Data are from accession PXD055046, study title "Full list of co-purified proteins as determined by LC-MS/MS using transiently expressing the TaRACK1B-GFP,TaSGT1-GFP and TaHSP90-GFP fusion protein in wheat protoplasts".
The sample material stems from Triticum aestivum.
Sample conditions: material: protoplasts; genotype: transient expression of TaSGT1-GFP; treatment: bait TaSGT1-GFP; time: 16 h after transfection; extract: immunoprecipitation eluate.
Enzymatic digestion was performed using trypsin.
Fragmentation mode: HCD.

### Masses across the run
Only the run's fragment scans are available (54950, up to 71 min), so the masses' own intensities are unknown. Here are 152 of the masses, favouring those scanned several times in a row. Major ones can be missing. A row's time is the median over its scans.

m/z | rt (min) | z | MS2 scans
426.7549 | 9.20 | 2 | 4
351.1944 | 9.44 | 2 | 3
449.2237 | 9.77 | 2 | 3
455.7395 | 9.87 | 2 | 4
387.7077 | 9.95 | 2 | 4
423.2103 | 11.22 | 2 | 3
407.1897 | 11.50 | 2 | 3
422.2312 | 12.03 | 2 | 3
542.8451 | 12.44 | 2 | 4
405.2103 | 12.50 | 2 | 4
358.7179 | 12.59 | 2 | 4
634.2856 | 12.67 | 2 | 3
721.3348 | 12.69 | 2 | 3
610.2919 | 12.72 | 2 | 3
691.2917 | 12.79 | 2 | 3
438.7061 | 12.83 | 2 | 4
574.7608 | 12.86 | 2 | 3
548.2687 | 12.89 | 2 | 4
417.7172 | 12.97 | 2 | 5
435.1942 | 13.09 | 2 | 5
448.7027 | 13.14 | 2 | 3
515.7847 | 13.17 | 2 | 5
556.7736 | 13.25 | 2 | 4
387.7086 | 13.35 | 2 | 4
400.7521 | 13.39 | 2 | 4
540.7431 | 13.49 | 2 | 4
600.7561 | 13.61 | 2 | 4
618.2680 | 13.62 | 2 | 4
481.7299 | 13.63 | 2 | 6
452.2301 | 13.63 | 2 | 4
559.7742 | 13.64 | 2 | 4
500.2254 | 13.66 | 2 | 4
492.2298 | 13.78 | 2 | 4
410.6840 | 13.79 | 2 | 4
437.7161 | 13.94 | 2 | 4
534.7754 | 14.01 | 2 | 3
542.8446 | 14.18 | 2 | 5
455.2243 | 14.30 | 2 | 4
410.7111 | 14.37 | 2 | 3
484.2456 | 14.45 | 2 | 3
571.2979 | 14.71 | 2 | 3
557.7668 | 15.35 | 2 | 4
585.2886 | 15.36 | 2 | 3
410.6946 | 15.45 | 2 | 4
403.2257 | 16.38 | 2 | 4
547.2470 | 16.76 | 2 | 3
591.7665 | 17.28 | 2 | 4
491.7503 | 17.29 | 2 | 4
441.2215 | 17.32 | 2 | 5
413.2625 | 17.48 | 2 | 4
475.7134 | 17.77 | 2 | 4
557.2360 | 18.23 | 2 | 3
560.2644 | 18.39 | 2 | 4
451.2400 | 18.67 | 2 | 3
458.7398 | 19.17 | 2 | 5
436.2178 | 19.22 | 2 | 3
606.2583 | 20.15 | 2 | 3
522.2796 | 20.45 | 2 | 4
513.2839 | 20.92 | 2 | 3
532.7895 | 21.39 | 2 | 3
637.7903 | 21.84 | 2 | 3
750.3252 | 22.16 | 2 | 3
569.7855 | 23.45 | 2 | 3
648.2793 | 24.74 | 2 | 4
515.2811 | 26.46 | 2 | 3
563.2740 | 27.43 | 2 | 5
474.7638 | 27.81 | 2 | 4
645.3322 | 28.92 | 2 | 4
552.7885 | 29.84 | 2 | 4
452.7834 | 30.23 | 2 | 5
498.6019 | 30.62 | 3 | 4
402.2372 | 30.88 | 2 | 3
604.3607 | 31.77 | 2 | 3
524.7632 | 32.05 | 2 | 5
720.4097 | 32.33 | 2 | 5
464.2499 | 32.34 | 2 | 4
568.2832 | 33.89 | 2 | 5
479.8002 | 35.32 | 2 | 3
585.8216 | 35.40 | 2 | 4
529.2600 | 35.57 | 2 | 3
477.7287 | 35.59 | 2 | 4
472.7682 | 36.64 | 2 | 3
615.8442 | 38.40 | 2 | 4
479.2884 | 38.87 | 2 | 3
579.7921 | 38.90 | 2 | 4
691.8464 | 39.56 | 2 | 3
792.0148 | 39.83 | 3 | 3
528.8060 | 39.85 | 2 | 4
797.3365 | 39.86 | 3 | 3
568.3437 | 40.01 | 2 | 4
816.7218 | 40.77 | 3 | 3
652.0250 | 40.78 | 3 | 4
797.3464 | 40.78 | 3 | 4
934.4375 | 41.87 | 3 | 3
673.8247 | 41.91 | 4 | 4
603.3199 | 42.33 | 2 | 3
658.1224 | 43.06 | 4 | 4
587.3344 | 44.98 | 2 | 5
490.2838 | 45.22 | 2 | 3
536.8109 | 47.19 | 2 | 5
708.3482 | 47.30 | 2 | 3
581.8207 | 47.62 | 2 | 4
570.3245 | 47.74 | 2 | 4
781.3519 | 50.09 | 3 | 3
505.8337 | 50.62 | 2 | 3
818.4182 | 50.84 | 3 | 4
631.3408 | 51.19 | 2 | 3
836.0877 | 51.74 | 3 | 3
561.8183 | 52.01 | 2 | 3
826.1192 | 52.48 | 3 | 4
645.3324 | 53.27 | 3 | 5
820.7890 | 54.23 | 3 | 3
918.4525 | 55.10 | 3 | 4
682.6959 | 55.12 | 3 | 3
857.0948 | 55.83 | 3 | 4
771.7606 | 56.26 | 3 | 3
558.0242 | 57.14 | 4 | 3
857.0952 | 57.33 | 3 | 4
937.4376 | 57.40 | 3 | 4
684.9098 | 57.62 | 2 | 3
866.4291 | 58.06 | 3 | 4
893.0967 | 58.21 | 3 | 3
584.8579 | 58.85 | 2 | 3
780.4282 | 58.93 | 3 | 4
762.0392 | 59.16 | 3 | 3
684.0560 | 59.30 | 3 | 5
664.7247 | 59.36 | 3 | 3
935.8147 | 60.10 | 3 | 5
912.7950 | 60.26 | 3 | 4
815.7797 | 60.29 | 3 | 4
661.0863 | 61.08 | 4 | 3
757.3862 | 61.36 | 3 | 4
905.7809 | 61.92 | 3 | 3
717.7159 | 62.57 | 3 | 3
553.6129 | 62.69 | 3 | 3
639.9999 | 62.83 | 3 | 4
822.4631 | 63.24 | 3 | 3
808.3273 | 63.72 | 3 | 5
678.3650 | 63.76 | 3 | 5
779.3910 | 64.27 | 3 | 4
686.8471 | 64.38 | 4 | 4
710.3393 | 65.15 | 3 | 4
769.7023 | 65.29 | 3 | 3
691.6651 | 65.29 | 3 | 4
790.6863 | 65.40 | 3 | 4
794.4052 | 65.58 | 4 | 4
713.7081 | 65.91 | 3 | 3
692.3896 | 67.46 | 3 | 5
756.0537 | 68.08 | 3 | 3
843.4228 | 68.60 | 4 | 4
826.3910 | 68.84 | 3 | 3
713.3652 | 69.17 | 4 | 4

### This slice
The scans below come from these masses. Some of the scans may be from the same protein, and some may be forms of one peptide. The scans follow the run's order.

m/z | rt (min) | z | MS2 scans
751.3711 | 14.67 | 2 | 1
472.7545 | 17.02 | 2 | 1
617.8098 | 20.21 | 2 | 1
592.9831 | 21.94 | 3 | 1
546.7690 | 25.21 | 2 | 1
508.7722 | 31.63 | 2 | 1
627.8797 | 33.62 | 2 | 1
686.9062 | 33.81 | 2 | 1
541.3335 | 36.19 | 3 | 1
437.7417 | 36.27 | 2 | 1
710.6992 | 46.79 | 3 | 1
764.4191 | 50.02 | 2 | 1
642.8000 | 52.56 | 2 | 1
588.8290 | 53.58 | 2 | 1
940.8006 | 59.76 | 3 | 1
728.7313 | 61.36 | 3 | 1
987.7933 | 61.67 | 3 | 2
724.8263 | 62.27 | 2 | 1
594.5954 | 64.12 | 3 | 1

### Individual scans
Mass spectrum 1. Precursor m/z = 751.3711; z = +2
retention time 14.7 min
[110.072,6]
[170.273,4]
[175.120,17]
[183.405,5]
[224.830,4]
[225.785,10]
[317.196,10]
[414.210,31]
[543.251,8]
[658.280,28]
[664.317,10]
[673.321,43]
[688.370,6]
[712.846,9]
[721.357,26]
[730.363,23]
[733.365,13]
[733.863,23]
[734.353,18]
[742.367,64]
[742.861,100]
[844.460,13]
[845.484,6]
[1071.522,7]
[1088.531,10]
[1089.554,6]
Peak identities:
175.120: y1
317.196: y3
414.210: b4
543.251: b5
658.280: b6
664.317: b12^2+
673.321: y12^2+
742.367: precursor-H2O^2+
742.861: precursor-NH3^2+
844.460: y7
1071.522: y9-NH3
1088.531: y9
Top hit: RAADEDIREEAAR
Chance of being right: 90%
Lower-ranked matches: none
Source protein: threonine synthase (LOC123182911, A0A3B5Y5U7)

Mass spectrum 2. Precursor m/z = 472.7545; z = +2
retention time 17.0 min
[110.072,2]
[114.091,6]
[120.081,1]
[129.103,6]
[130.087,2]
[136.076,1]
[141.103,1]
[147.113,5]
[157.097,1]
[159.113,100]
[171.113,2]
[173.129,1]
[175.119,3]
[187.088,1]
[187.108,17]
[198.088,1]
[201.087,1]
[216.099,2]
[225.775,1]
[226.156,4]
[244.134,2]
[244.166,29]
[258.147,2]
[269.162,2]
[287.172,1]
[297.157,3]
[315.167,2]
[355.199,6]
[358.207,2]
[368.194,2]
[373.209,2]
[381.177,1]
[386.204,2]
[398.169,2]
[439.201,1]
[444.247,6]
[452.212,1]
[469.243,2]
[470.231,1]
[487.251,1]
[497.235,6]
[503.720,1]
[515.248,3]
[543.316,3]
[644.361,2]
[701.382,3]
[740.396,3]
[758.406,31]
Peak identities:
129.103: y1-H2O
130.087: y1-NH3
147.113: y1
226.156: y2-H2O
244.166: y2
355.199: y3-H2O
373.209: y3
469.243: y4-H2O
470.231: y4-NH3
487.251: y4
701.382: y6
Top hit: KDITNEPK
Chance of being right: 99%
Lower-ranked matches: none
Source protein: Terpene synthase (CFC21_027026, A0A9R1EM22)

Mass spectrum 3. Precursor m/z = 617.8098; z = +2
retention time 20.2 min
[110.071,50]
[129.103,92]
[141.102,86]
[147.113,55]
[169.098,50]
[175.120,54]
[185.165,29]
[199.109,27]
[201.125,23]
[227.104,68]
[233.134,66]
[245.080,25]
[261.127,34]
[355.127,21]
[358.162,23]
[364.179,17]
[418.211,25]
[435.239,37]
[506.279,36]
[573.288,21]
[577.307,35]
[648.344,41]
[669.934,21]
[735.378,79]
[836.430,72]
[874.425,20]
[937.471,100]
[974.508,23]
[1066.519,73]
Peak identities:
141.102: a2
169.098: b2
175.120: y1
199.109: PE-CO internal
227.104: PE internal
418.211: y3-NH3
435.239: y3
506.279: y4
573.288: y11-H2O^2+
577.307: y5
648.344: y6
735.378: y7
836.430: y8
937.471: y9
1066.519: y10
Top hit: APETTSAAAPYR
Chance of being right: 99%
Lower-ranked matches: none
Source protein: 40S ribosomal protein S17 (LOC123181103, A0A3B5ZSU0)

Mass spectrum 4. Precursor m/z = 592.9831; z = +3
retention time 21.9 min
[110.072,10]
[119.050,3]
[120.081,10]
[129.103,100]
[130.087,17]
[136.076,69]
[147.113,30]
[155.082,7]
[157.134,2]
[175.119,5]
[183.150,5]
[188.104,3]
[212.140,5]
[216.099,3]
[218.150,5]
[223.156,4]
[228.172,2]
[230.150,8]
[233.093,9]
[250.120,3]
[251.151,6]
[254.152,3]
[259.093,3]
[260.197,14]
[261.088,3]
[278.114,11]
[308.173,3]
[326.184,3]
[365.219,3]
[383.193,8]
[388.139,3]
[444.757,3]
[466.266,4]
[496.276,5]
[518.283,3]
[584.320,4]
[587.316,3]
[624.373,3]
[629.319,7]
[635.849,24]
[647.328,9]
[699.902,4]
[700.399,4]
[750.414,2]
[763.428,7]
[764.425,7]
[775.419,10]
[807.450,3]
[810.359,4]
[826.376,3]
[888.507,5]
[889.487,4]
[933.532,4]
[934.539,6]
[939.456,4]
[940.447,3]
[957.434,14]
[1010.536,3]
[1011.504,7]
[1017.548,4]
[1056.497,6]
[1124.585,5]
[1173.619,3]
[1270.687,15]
Peak identities:
129.103: y1-H2O
130.087: y1-NH3
147.113: y1
230.150: a2
260.197: y2
388.139: EEE internal
444.757: b7^2+
518.283: y4
587.316: precursor-NH3^3+
629.319: y5-H2O
647.328: y5
775.419: b6
888.507: b7
1017.548: b8
Top hit: KEM(+15.99)TRILELEEELK
Chance of being right: 99%
Lower-ranked matches: none
Source protein: Uncharacterized protein (A0A3B6LIE7)

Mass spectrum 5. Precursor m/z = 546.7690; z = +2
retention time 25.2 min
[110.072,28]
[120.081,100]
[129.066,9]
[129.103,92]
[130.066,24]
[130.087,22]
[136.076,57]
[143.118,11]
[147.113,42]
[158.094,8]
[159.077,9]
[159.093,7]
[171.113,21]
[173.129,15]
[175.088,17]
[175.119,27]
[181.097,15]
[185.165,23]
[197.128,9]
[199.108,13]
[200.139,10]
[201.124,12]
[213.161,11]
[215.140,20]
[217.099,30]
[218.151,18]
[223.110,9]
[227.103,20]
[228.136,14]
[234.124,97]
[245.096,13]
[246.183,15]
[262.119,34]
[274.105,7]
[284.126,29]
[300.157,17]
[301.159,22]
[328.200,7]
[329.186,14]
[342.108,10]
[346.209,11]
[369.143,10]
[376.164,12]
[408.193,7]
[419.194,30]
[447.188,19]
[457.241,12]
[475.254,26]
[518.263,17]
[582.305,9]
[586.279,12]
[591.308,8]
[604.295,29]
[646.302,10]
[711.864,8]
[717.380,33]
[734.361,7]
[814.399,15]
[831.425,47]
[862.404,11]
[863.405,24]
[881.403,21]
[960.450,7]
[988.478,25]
Peak identities:
120.081: F immonium
129.103: y1-H2O
130.087: y1-NH3
147.113: y1
200.139: y2-H2O
201.124: y2-NH3
218.151: y2
228.136: NL internal
234.124: a2
245.096: b2-NH3
262.119: b2
328.200: y3-H2O
329.186: y3-NH3
346.209: y3
376.164: b3
457.241: y4-H2O
475.254: y4
586.279: y5-H2O
604.295: y5
717.380: y6
814.399: y7-NH3
831.425: y7
Top hit: NFNLEEQAK
Chance of being right: 99%
Lower-ranked matches: none
Source protein: RmlD-like substrate binding domain-containing protein (LOC123128001, A0A3B6NS36)

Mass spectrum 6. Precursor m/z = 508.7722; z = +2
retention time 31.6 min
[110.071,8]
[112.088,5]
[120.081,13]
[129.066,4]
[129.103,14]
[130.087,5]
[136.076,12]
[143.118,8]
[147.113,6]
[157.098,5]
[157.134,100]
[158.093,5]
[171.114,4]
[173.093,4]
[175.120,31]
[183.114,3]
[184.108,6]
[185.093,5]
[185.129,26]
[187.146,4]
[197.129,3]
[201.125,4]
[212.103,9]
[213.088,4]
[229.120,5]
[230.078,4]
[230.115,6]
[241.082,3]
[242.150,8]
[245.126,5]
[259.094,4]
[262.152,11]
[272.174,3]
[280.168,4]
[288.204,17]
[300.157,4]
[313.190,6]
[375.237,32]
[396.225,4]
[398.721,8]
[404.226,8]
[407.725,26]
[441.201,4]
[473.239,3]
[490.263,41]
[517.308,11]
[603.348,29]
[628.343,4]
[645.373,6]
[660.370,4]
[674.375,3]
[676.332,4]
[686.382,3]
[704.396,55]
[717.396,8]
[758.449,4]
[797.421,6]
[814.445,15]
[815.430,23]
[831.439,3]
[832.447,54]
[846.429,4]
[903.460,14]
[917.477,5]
Peak identities:
112.088: R-NH3 immonium
157.134: a2
158.093: y1-NH3
175.120: y1
185.129: b2
288.204: y2
300.157: b3
473.239: y4-NH3
490.263: y4
603.348: y5
717.396: y6
903.460: y8
Top hit: IADNLSDLR
Chance of being right: 95%
Lower-ranked matches: none
Source protein: 5-oxoprolinase (CFC21_084500, A0A9R1L7K1)

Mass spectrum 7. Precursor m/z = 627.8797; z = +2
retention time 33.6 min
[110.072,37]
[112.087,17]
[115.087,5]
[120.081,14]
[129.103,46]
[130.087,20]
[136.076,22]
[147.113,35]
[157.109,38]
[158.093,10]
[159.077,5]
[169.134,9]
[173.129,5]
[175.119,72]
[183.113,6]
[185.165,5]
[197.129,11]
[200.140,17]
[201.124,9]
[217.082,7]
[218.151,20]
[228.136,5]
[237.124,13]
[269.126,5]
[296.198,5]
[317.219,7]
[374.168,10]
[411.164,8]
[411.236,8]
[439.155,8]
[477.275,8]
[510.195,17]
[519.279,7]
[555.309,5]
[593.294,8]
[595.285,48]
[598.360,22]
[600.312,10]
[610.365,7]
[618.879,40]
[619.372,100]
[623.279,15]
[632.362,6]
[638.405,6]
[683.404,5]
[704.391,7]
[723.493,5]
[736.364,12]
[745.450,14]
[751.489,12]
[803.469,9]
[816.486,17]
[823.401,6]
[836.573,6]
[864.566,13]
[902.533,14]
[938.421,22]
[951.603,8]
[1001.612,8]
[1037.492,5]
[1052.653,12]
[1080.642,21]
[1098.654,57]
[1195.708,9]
Peak identities:
112.087: R-NH3 immonium
157.109: y1-H2O
158.093: y1-NH3
175.119: y1
296.198: PVV internal
374.168: y3-NH3
618.879: precursor-H2O^2+
619.372: precursor-NH3^2+
638.405: b6
704.391: y6
723.493: a7
751.489: b7
803.469: y7
836.573: a8
864.566: b8
902.533: y8
951.603: b9
1001.612: y9
1052.653: a10
1080.642: b10
1098.654: y10
Top hit: RPVVVSILSER
Chance of being right: 99%
Lower-ranked matches: none
Source protein: 5-oxoprolinase (CFC21_084500, A0A9R1L7K1)
Further peaks fit a co-eluting peptide: DADHALLSDVAK [z=2] - y1 147.113, y2 218.151, y3 317.219, b4 439.155, b5 510.195, y5 519.279, b6 623.279, y6 632.362, b7 736.364, y7 745.450, y8 816.486, b8 823.401, b9 938.421, b10 1037.492

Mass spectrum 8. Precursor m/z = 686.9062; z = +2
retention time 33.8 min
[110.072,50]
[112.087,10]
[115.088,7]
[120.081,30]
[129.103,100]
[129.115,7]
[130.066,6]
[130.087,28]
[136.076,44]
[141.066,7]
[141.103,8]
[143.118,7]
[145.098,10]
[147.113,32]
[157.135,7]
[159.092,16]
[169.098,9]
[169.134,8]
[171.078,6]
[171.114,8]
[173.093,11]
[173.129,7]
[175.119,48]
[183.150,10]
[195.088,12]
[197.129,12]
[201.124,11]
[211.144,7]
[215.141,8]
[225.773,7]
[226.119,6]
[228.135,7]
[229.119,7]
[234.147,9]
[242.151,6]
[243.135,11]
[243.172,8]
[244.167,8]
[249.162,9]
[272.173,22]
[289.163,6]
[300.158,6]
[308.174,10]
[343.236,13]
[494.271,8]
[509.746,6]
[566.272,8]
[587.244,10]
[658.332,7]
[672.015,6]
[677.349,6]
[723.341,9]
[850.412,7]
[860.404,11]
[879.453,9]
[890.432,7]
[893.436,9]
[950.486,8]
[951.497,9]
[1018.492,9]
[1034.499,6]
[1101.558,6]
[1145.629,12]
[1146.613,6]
Peak identities:
129.103: y1-H2O
130.087: y1-NH3
147.113: y1
211.144: b2-NH3
234.147: y2
1145.629: y10
Top hit: KVLEEVSILQSK
Chance of being right: 90%
Lower-ranked matches: none
Source protein: 40S ribosomal protein S17 (LOC123181103, A0A3B5ZSU0)

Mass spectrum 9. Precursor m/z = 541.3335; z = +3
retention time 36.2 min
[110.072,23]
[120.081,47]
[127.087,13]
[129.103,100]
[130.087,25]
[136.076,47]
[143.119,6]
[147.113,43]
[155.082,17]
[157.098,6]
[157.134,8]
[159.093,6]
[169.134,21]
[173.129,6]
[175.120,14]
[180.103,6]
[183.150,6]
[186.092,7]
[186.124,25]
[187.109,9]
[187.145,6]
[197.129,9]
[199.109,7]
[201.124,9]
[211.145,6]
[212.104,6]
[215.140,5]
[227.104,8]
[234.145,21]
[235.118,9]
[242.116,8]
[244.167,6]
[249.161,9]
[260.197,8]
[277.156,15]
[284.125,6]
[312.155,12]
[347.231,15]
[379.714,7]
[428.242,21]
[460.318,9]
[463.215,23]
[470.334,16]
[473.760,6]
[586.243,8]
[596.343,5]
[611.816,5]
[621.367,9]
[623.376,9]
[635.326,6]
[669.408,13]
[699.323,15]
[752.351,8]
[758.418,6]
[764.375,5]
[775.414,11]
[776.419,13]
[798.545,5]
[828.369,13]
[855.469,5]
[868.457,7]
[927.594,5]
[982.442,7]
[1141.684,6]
Peak identities:
129.103: a2
130.087: y1-NH3
147.113: y1
157.098: b2
187.145: y3^2+
260.197: y2
312.155: PVD internal
470.334: y4
596.343: b6
669.408: y12^2+
798.545: y7
927.594: y8
1141.684: y10
Top hit: VGKPVDVESLKPLLK
Chance of being right: 99%
Lower-ranked matches: none
Source protein: 5-oxoprolinase (CFC21_084500, A0A9R1L7K1)

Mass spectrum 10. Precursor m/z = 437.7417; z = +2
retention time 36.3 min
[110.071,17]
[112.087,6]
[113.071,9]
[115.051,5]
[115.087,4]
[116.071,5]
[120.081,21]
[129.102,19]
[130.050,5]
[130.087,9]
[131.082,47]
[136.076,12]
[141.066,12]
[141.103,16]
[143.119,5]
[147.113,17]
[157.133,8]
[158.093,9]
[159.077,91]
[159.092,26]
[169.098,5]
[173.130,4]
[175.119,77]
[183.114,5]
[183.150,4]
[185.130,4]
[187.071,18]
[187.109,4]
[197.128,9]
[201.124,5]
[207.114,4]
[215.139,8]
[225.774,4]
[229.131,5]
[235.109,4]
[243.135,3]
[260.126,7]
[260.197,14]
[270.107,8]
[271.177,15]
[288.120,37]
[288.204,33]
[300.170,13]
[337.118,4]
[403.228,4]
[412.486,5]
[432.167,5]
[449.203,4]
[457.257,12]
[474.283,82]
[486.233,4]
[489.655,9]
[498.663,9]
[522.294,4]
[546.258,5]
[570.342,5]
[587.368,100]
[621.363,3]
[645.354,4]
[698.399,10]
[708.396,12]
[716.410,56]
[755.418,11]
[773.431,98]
Peak identities:
112.087: R-NH3 immonium
131.082: a2
141.066: b2-H2O
158.093: y1-NH3
159.077: b2
159.092: W immonium
175.119: y1
187.071: GE internal
215.139: EL-CO internal
243.135: EL internal
260.126: a3
270.107: b3-H2O
271.177: y2-NH3
288.120: b3
288.204: y2
300.170: LW internal
457.257: y3-NH3
474.283: y3
486.233: GELW internal
570.342: y4-NH3
587.368: y4
698.399: y5-H2O
716.410: y5
755.418: y6-H2O
773.431: y6
Top hit: TGELWIR
Chance of being right: 70%
Lower-ranked matches: TGELWLR (30%)
The sequence fits with Ile and with Leu.
Source protein: 4-coumarate--CoA ligase (CFC21_068802, A0A9R1HB11)

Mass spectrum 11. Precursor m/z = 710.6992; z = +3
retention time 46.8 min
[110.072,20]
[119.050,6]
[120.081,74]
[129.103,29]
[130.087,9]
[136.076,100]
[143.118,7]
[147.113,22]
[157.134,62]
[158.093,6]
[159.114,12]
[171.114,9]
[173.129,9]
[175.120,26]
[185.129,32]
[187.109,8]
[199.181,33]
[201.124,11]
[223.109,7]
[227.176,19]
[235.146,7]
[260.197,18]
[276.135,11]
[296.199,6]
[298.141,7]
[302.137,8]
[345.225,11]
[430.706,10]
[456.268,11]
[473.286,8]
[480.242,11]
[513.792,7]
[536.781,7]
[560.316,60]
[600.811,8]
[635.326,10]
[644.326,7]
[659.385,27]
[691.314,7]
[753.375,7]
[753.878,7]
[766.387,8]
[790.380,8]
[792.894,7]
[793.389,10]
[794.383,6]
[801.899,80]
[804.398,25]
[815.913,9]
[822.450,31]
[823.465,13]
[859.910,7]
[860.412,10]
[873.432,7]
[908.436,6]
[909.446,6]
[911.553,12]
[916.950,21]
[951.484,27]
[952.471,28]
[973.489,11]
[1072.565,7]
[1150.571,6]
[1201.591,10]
Peak identities:
136.076: Y immonium
158.093: y1-NH3
175.120: y1
199.181: a2
227.176: b2
296.199: b3-H2O
302.137: SVD internal
456.268: y8^2+
513.792: y9^2+
644.326: y11-NH3^2+
753.375: y13^2+
753.878: y13^2+ iso1
792.894: y14-H2O^2+
793.389: y14-NH3^2+
801.899: y14^2+
823.465: y7-NH3
911.553: y8
952.471: y17^2+
Top hit: LLSVDPSNYDDAPIEGIRR
Chance of being right: 90%
Lower-ranked matches: none
Source protein: 5-oxoprolinase (CFC21_084500, A0A9R1L7K1)

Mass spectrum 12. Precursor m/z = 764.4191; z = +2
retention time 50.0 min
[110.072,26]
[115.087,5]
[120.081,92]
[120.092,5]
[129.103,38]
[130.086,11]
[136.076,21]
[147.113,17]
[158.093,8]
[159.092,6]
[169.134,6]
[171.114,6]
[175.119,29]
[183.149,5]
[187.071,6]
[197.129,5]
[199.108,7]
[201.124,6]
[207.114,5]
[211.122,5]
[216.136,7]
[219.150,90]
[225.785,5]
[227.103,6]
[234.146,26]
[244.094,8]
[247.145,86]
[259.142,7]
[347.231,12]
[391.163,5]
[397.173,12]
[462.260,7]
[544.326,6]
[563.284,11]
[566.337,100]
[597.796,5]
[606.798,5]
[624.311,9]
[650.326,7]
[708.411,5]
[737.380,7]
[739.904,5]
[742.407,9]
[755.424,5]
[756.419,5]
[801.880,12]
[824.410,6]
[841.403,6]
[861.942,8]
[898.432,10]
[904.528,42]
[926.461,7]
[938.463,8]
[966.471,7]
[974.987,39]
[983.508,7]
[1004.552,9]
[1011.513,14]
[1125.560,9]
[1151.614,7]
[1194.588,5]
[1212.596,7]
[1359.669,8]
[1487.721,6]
Peak identities:
120.081: F immonium
158.093: y1-NH3
175.119: y1
259.142: y2-NH3
397.173: b4
566.337: y10^2+
624.311: b6
708.411: y6
904.528: y8
1004.552: b10
1151.614: b11
Top hit: (-17.03)-QVADARPVLAFTTR
Chance of being right: 90%
Lower-ranked matches: none
Source protein: 4-coumarate--CoA ligase (CFC21_068802, A0A9R1HB11)
Further peaks fit a co-eluting peptide: VFVPEEDRLTGINSFQDISK [z=3] - y1 147.113, y2 234.146, b2 247.145, y3 347.231, y4 462.260, y6 737.380, y8 938.463

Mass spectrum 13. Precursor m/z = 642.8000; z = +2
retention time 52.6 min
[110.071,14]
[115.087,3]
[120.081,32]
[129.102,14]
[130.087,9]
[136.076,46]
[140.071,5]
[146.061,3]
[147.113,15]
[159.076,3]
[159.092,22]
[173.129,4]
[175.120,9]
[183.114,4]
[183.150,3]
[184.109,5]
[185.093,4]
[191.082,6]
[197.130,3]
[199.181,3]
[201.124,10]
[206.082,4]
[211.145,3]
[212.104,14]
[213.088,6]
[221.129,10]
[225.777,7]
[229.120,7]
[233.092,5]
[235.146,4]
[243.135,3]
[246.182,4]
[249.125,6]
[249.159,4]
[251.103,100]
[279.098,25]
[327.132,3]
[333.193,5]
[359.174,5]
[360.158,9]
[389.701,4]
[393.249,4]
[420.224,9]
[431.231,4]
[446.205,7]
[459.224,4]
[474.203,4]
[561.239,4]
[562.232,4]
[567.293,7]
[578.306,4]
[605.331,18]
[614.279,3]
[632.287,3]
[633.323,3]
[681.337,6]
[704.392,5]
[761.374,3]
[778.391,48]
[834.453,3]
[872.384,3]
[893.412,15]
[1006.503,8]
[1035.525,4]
Peak identities:
120.081: F immonium
129.102: y1-H2O
130.087: y1-NH3
136.076: Y immonium
147.113: y1
159.092: W immonium
184.109: PN-CO internal
185.093: DP-CO internal
201.124: ID-CO internal
212.104: PN internal
213.088: DP internal
229.120: ID internal
251.103: a2
279.098: b2
327.132: DPN internal
333.193: y2
359.174: PNF internal
389.701: y6^2+
420.224: y3
446.205: PNFS internal
474.203: DPNF internal
567.293: y4
632.287: PNFSW internal
681.337: y5
778.391: y6
893.412: y7
1006.503: y8
Top hit: DYIDPNFSWK
Chance of being right: 99%
Lower-ranked matches: none
Source protein: RmlD-like substrate binding domain-containing protein (LOC123128001, A0A3B6NS36)

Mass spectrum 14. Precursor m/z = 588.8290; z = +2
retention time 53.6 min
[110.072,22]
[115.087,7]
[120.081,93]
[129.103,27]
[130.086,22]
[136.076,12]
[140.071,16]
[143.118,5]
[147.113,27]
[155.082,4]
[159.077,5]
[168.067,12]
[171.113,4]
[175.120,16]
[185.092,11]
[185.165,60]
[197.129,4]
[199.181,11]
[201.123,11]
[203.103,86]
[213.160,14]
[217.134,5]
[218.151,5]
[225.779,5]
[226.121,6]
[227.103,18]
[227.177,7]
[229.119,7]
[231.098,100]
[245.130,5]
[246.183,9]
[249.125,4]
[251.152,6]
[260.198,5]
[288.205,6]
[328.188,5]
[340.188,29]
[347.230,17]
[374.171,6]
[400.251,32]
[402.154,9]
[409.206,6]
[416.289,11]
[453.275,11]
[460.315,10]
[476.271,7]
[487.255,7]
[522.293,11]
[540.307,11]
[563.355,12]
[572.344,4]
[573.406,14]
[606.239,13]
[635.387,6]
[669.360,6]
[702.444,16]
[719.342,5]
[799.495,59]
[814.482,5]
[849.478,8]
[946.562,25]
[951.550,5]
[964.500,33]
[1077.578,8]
Peak identities:
120.081: F immonium
129.103: y1-H2O
130.086: y1-NH3
147.113: y1
199.181: LL-CO internal
201.123: LS internal
203.103: a2
217.134: FP-CO internal
227.103: PE internal
227.177: LL internal
231.098: b2
245.130: FP internal
260.198: y2
340.188: PEL internal
347.230: y3
374.171: EFP internal
400.251: y7^2+
453.275: PELL internal
460.315: y4
487.255: FPEL internal
540.307: PELLS internal
702.444: y6
799.495: y7
946.562: y8
Top hit: TEFPELLSIK
Chance of being right: 99%
Lower-ranked matches: none
Source protein: RmlD-like substrate binding domain-containing protein (LOC123128001, A0A3B6NS36)

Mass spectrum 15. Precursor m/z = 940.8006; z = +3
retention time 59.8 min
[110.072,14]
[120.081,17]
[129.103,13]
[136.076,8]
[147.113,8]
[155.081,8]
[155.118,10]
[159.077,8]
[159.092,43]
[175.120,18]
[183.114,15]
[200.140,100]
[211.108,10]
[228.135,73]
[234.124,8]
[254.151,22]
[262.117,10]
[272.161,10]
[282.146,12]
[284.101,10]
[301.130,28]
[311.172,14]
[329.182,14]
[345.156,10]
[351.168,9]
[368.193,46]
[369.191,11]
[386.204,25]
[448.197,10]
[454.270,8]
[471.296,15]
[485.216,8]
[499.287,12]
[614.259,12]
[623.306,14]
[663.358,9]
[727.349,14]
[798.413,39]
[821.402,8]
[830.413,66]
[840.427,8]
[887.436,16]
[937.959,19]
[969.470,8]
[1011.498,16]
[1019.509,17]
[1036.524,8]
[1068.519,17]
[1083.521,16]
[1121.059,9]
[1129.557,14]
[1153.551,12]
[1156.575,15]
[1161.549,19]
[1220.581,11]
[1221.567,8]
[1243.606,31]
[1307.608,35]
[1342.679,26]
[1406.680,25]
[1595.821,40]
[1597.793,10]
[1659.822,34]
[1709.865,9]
Peak identities:
110.072: H immonium
120.081: F immonium
136.076: Y immonium
155.081: PG internal
159.077: TG internal
159.092: W immonium
175.120: y1
200.140: a2
211.108: b2-NH3
228.135: b2
234.124: NF-CO internal
254.151: PGV internal
262.117: NF internal
272.161: LTG internal
301.130: WN internal
311.172: b3-H2O
329.182: b3
368.193: b4-H2O
386.204: b4
448.197: WNF internal
471.296: a5
485.216: y3
499.287: b5
614.259: y4
727.349: y5
798.413: y14-CH4SO^2+
821.402: y14-H2O^2+
830.413: y14^2+
840.427: y6
887.436: y15^2+
937.959: y16^2+
969.470: y7
1011.498: y17^2+
1068.519: y18^2+
1083.521: y8
1156.575: y9-CH4SO
1161.549: b10
1220.581: y9
1243.606: y10-CH4SO
1307.608: y10
1342.679: y11-CH4SO
1406.680: y11
1595.821: y14-CH4SO
1659.822: y14
1709.865: y15-CH4SO
Top hit: NLTGIWNFTNPGVVSHNEILEM(+15.99)YR
Chance of being right: 99%
Lower-ranked matches: none
Source protein: RmlD-like substrate binding domain-containing protein (LOC123128001, A0A3B6NS36)

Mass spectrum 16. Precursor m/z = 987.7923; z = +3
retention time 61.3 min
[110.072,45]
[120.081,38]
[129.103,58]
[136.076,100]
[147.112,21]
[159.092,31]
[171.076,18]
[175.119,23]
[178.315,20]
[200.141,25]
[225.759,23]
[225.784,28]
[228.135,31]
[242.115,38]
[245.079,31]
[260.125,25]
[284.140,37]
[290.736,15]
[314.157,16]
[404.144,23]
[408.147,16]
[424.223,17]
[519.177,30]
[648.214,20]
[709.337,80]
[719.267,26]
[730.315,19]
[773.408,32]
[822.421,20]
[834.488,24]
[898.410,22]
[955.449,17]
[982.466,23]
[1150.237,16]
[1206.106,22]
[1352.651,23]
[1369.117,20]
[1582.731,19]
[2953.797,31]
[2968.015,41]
Peak identities: no ion series assigned
Top hit: none found

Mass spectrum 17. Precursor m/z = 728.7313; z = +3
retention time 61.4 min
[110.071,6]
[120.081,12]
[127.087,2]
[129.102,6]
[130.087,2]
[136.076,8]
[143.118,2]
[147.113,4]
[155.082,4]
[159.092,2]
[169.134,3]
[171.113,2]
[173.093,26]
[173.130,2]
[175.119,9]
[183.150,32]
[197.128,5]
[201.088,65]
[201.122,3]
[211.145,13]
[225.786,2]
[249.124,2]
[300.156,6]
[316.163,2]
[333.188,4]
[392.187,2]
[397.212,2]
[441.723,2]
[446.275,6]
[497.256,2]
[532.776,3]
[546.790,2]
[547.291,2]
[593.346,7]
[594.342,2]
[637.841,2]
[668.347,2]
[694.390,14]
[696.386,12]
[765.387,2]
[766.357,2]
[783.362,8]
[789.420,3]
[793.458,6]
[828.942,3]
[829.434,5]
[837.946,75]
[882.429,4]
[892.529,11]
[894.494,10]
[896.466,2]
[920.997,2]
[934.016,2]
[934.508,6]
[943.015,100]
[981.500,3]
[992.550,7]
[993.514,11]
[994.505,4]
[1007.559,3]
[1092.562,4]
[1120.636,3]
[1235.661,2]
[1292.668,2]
Peak identities:
120.081: F immonium
169.134: VP-CO internal
173.093: a2
175.119: y1
183.150: PL-CO internal
197.128: VP internal
201.088: b2
211.145: PL internal
249.124: TF internal
300.156: b3
316.163: y3-NH3
333.188: y3
397.212: b4
446.275: y4
532.776: b10^2+
593.346: y5
694.390: y6
696.386: y12^2+
789.420: y14^2+
793.458: y7
828.942: y15-H2O^2+
829.434: y15-NH3^2+
837.946: y15^2+
892.529: y8
894.494: y16^2+
934.016: y17-H2O^2+
934.508: y17-NH3^2+
943.015: y17^2+
992.550: y18^2+
1007.559: y9
1120.636: y10
1235.661: y11
1292.668: b12
Top hit: AEVPLPADRDLDVVTFLASR
Chance of being right: 90%
Lower-ranked matches: none
Source protein: 4-coumarate--CoA ligase (CFC21_068802, A0A9R1HB11)

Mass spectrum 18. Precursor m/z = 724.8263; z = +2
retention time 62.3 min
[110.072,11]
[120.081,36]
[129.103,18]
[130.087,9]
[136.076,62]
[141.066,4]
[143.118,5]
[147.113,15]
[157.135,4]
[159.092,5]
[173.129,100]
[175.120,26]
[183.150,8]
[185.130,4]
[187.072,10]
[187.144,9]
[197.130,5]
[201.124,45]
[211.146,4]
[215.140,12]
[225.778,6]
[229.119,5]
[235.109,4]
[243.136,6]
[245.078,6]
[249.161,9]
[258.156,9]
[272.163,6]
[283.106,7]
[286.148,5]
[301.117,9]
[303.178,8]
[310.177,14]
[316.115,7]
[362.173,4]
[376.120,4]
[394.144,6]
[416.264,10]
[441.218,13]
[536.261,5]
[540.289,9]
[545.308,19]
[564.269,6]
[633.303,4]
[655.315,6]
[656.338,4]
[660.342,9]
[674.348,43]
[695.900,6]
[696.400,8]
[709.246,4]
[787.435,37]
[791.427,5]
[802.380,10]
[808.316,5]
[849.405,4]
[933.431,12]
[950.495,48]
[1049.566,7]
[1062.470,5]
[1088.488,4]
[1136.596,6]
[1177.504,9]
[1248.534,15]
Peak identities:
120.081: F immonium
129.103: y1-H2O
130.087: y1-NH3
136.076: Y immonium
147.113: y1
157.135: LA-CO internal
173.129: a2
185.130: LA internal
187.072: AD internal
201.124: b2
245.078: DE internal
272.163: b3
310.177: y2
316.115: ADE internal
362.173: FDV internal
376.120: DEM internal
394.144: MFD internal
441.218: y3
540.289: y4
655.315: y5
802.380: y6
933.431: y7
1062.470: y8
1177.504: y9
1248.534: y10
Top hit: SLADEMFDVMYK
Chance of being right: 99%
Lower-ranked matches: none
Source protein: Peptide deformylase (LOC123070194, A0A077S1X3)
Further peaks fit a co-eluting peptide: LTDSFLDGTSSVYLEELQR [z=3] - y1 175.120, b2 215.140, y2 303.178, y3 416.264, y4 545.308, b5 564.269, y5 674.348, y6 787.435, b8 849.405, y7 950.495, y8 1049.566, y9 1136.596

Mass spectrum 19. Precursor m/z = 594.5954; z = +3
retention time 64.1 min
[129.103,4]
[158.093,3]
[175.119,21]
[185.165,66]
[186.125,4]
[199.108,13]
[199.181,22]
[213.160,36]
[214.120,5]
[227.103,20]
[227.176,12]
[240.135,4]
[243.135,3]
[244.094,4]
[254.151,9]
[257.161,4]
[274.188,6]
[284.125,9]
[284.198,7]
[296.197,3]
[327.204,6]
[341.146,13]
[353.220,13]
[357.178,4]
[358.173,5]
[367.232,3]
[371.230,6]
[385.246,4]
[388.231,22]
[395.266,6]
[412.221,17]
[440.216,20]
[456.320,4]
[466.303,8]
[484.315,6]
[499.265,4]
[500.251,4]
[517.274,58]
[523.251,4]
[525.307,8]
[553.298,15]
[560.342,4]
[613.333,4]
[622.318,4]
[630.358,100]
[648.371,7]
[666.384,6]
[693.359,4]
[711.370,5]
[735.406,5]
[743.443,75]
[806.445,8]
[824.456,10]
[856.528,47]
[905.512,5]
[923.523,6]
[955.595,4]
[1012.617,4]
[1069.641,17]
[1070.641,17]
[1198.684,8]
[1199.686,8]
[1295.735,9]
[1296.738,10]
Peak identities: no ion series assigned
Top hit: unidentified
Several fragments fit a peptide of similar m/z: LVASLPEGGVLLLENVR [z=3] - y1 175.119, b2 213.160, y2 274.188, b3 284.198, b4 371.230, y3 388.231, b5 484.315, y4 517.274, y5 630.358, y6 743.443, b9 824.456, y7 856.528, b10 923.523, y8 955.595, y9 1012.617, y10 1069.641, y11 1198.684, y12 1295.735

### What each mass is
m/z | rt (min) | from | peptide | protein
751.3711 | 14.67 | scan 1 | RAADEDIREEAAR | threonine synthase (A0A3B5Y5U7)
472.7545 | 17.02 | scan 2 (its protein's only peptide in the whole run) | KDITNEPK | Terpene synthase (A0A9R1EM22) (rests on one peptide)
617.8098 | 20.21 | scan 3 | APETTSAAAPYR | 40S ribosomal protein S17 (A0A3B5ZSU0)
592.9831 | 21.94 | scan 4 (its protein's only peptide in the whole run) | KEM(+15.99)TRILELEEELK | Uncharacterized protein (A0A3B6LIE7) (rests on one peptide)
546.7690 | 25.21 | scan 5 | NFNLEEQAK | RmlD-like substrate binding domain-containing protein (A0A3B6NS36)
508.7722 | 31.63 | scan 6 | IADNLSDLR | 5-oxoprolinase (A0A9R1L7K1)
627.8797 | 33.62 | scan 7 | RPVVVSILSER | 5-oxoprolinase (A0A9R1L7K1)
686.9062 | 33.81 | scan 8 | KVLEEVSILQSK | 40S ribosomal protein S17 (A0A3B5ZSU0)
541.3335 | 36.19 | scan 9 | VGKPVDVESLKPLLK | 5-oxoprolinase (A0A9R1L7K1)
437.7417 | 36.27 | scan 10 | TGELWIR (I or L uncertain) | 4-coumarate--CoA ligase (A0A9R1HB11)
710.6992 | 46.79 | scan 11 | LLSVDPSNYDDAPIEGIRR | 5-oxoprolinase (A0A9R1L7K1)
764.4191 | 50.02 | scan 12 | (-17.03)-QVADARPVLAFTTR | 4-coumarate--CoA ligase (A0A9R1HB11)
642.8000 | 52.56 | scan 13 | DYIDPNFSWK | RmlD-like substrate binding domain-containing protein (A0A3B6NS36)
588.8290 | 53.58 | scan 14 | TEFPELLSIK | RmlD-like substrate binding domain-containing protein (A0A3B6NS36)
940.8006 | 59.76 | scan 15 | NLTGIWNFTNPGVVSHNEILEM(+15.99)YR | RmlD-like substrate binding domain-containing protein (A0A3B6NS36)
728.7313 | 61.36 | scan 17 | AEVPLPADRDLDVVTFLASR | 4-coumarate--CoA ligase (A0A9R1HB11)
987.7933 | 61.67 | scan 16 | unknown | -
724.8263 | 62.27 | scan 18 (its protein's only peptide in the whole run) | SLADEMFDVMYK | Peptide deformylase (A0A077S1X3) (rests on one peptide)
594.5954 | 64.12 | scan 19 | unknown | -

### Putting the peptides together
- Scans 3 and 8: 2 peptides of 40S ribosomal protein S17 (LOC123181103, A0A3B5ZSU0). These scans cover residues 33-44 and 120-131 of its 143 residues.
- Scans 5, 13, 14 and 15: 4 peptides of RmlD-like substrate binding domain-containing protein (LOC123128001, A0A3B6NS36). These scans cover residues 214-256 and 274-283 of its 300 residues.
- Scans 6, 7, 9 and 11: 4 peptides of 5-oxoprolinase (CFC21_084500, A0A9R1L7K1). These scans cover residues 35-53, 163-177, 914-922 and 1186-1196 of its 1271 residues.
- Scans 10, 12 and 17: 3 peptides of 4-coumarate--CoA ligase (CFC21_068802, A0A9R1HB11). These scans cover residues 24-43, 128-141 and 397-403 of its 552 residues.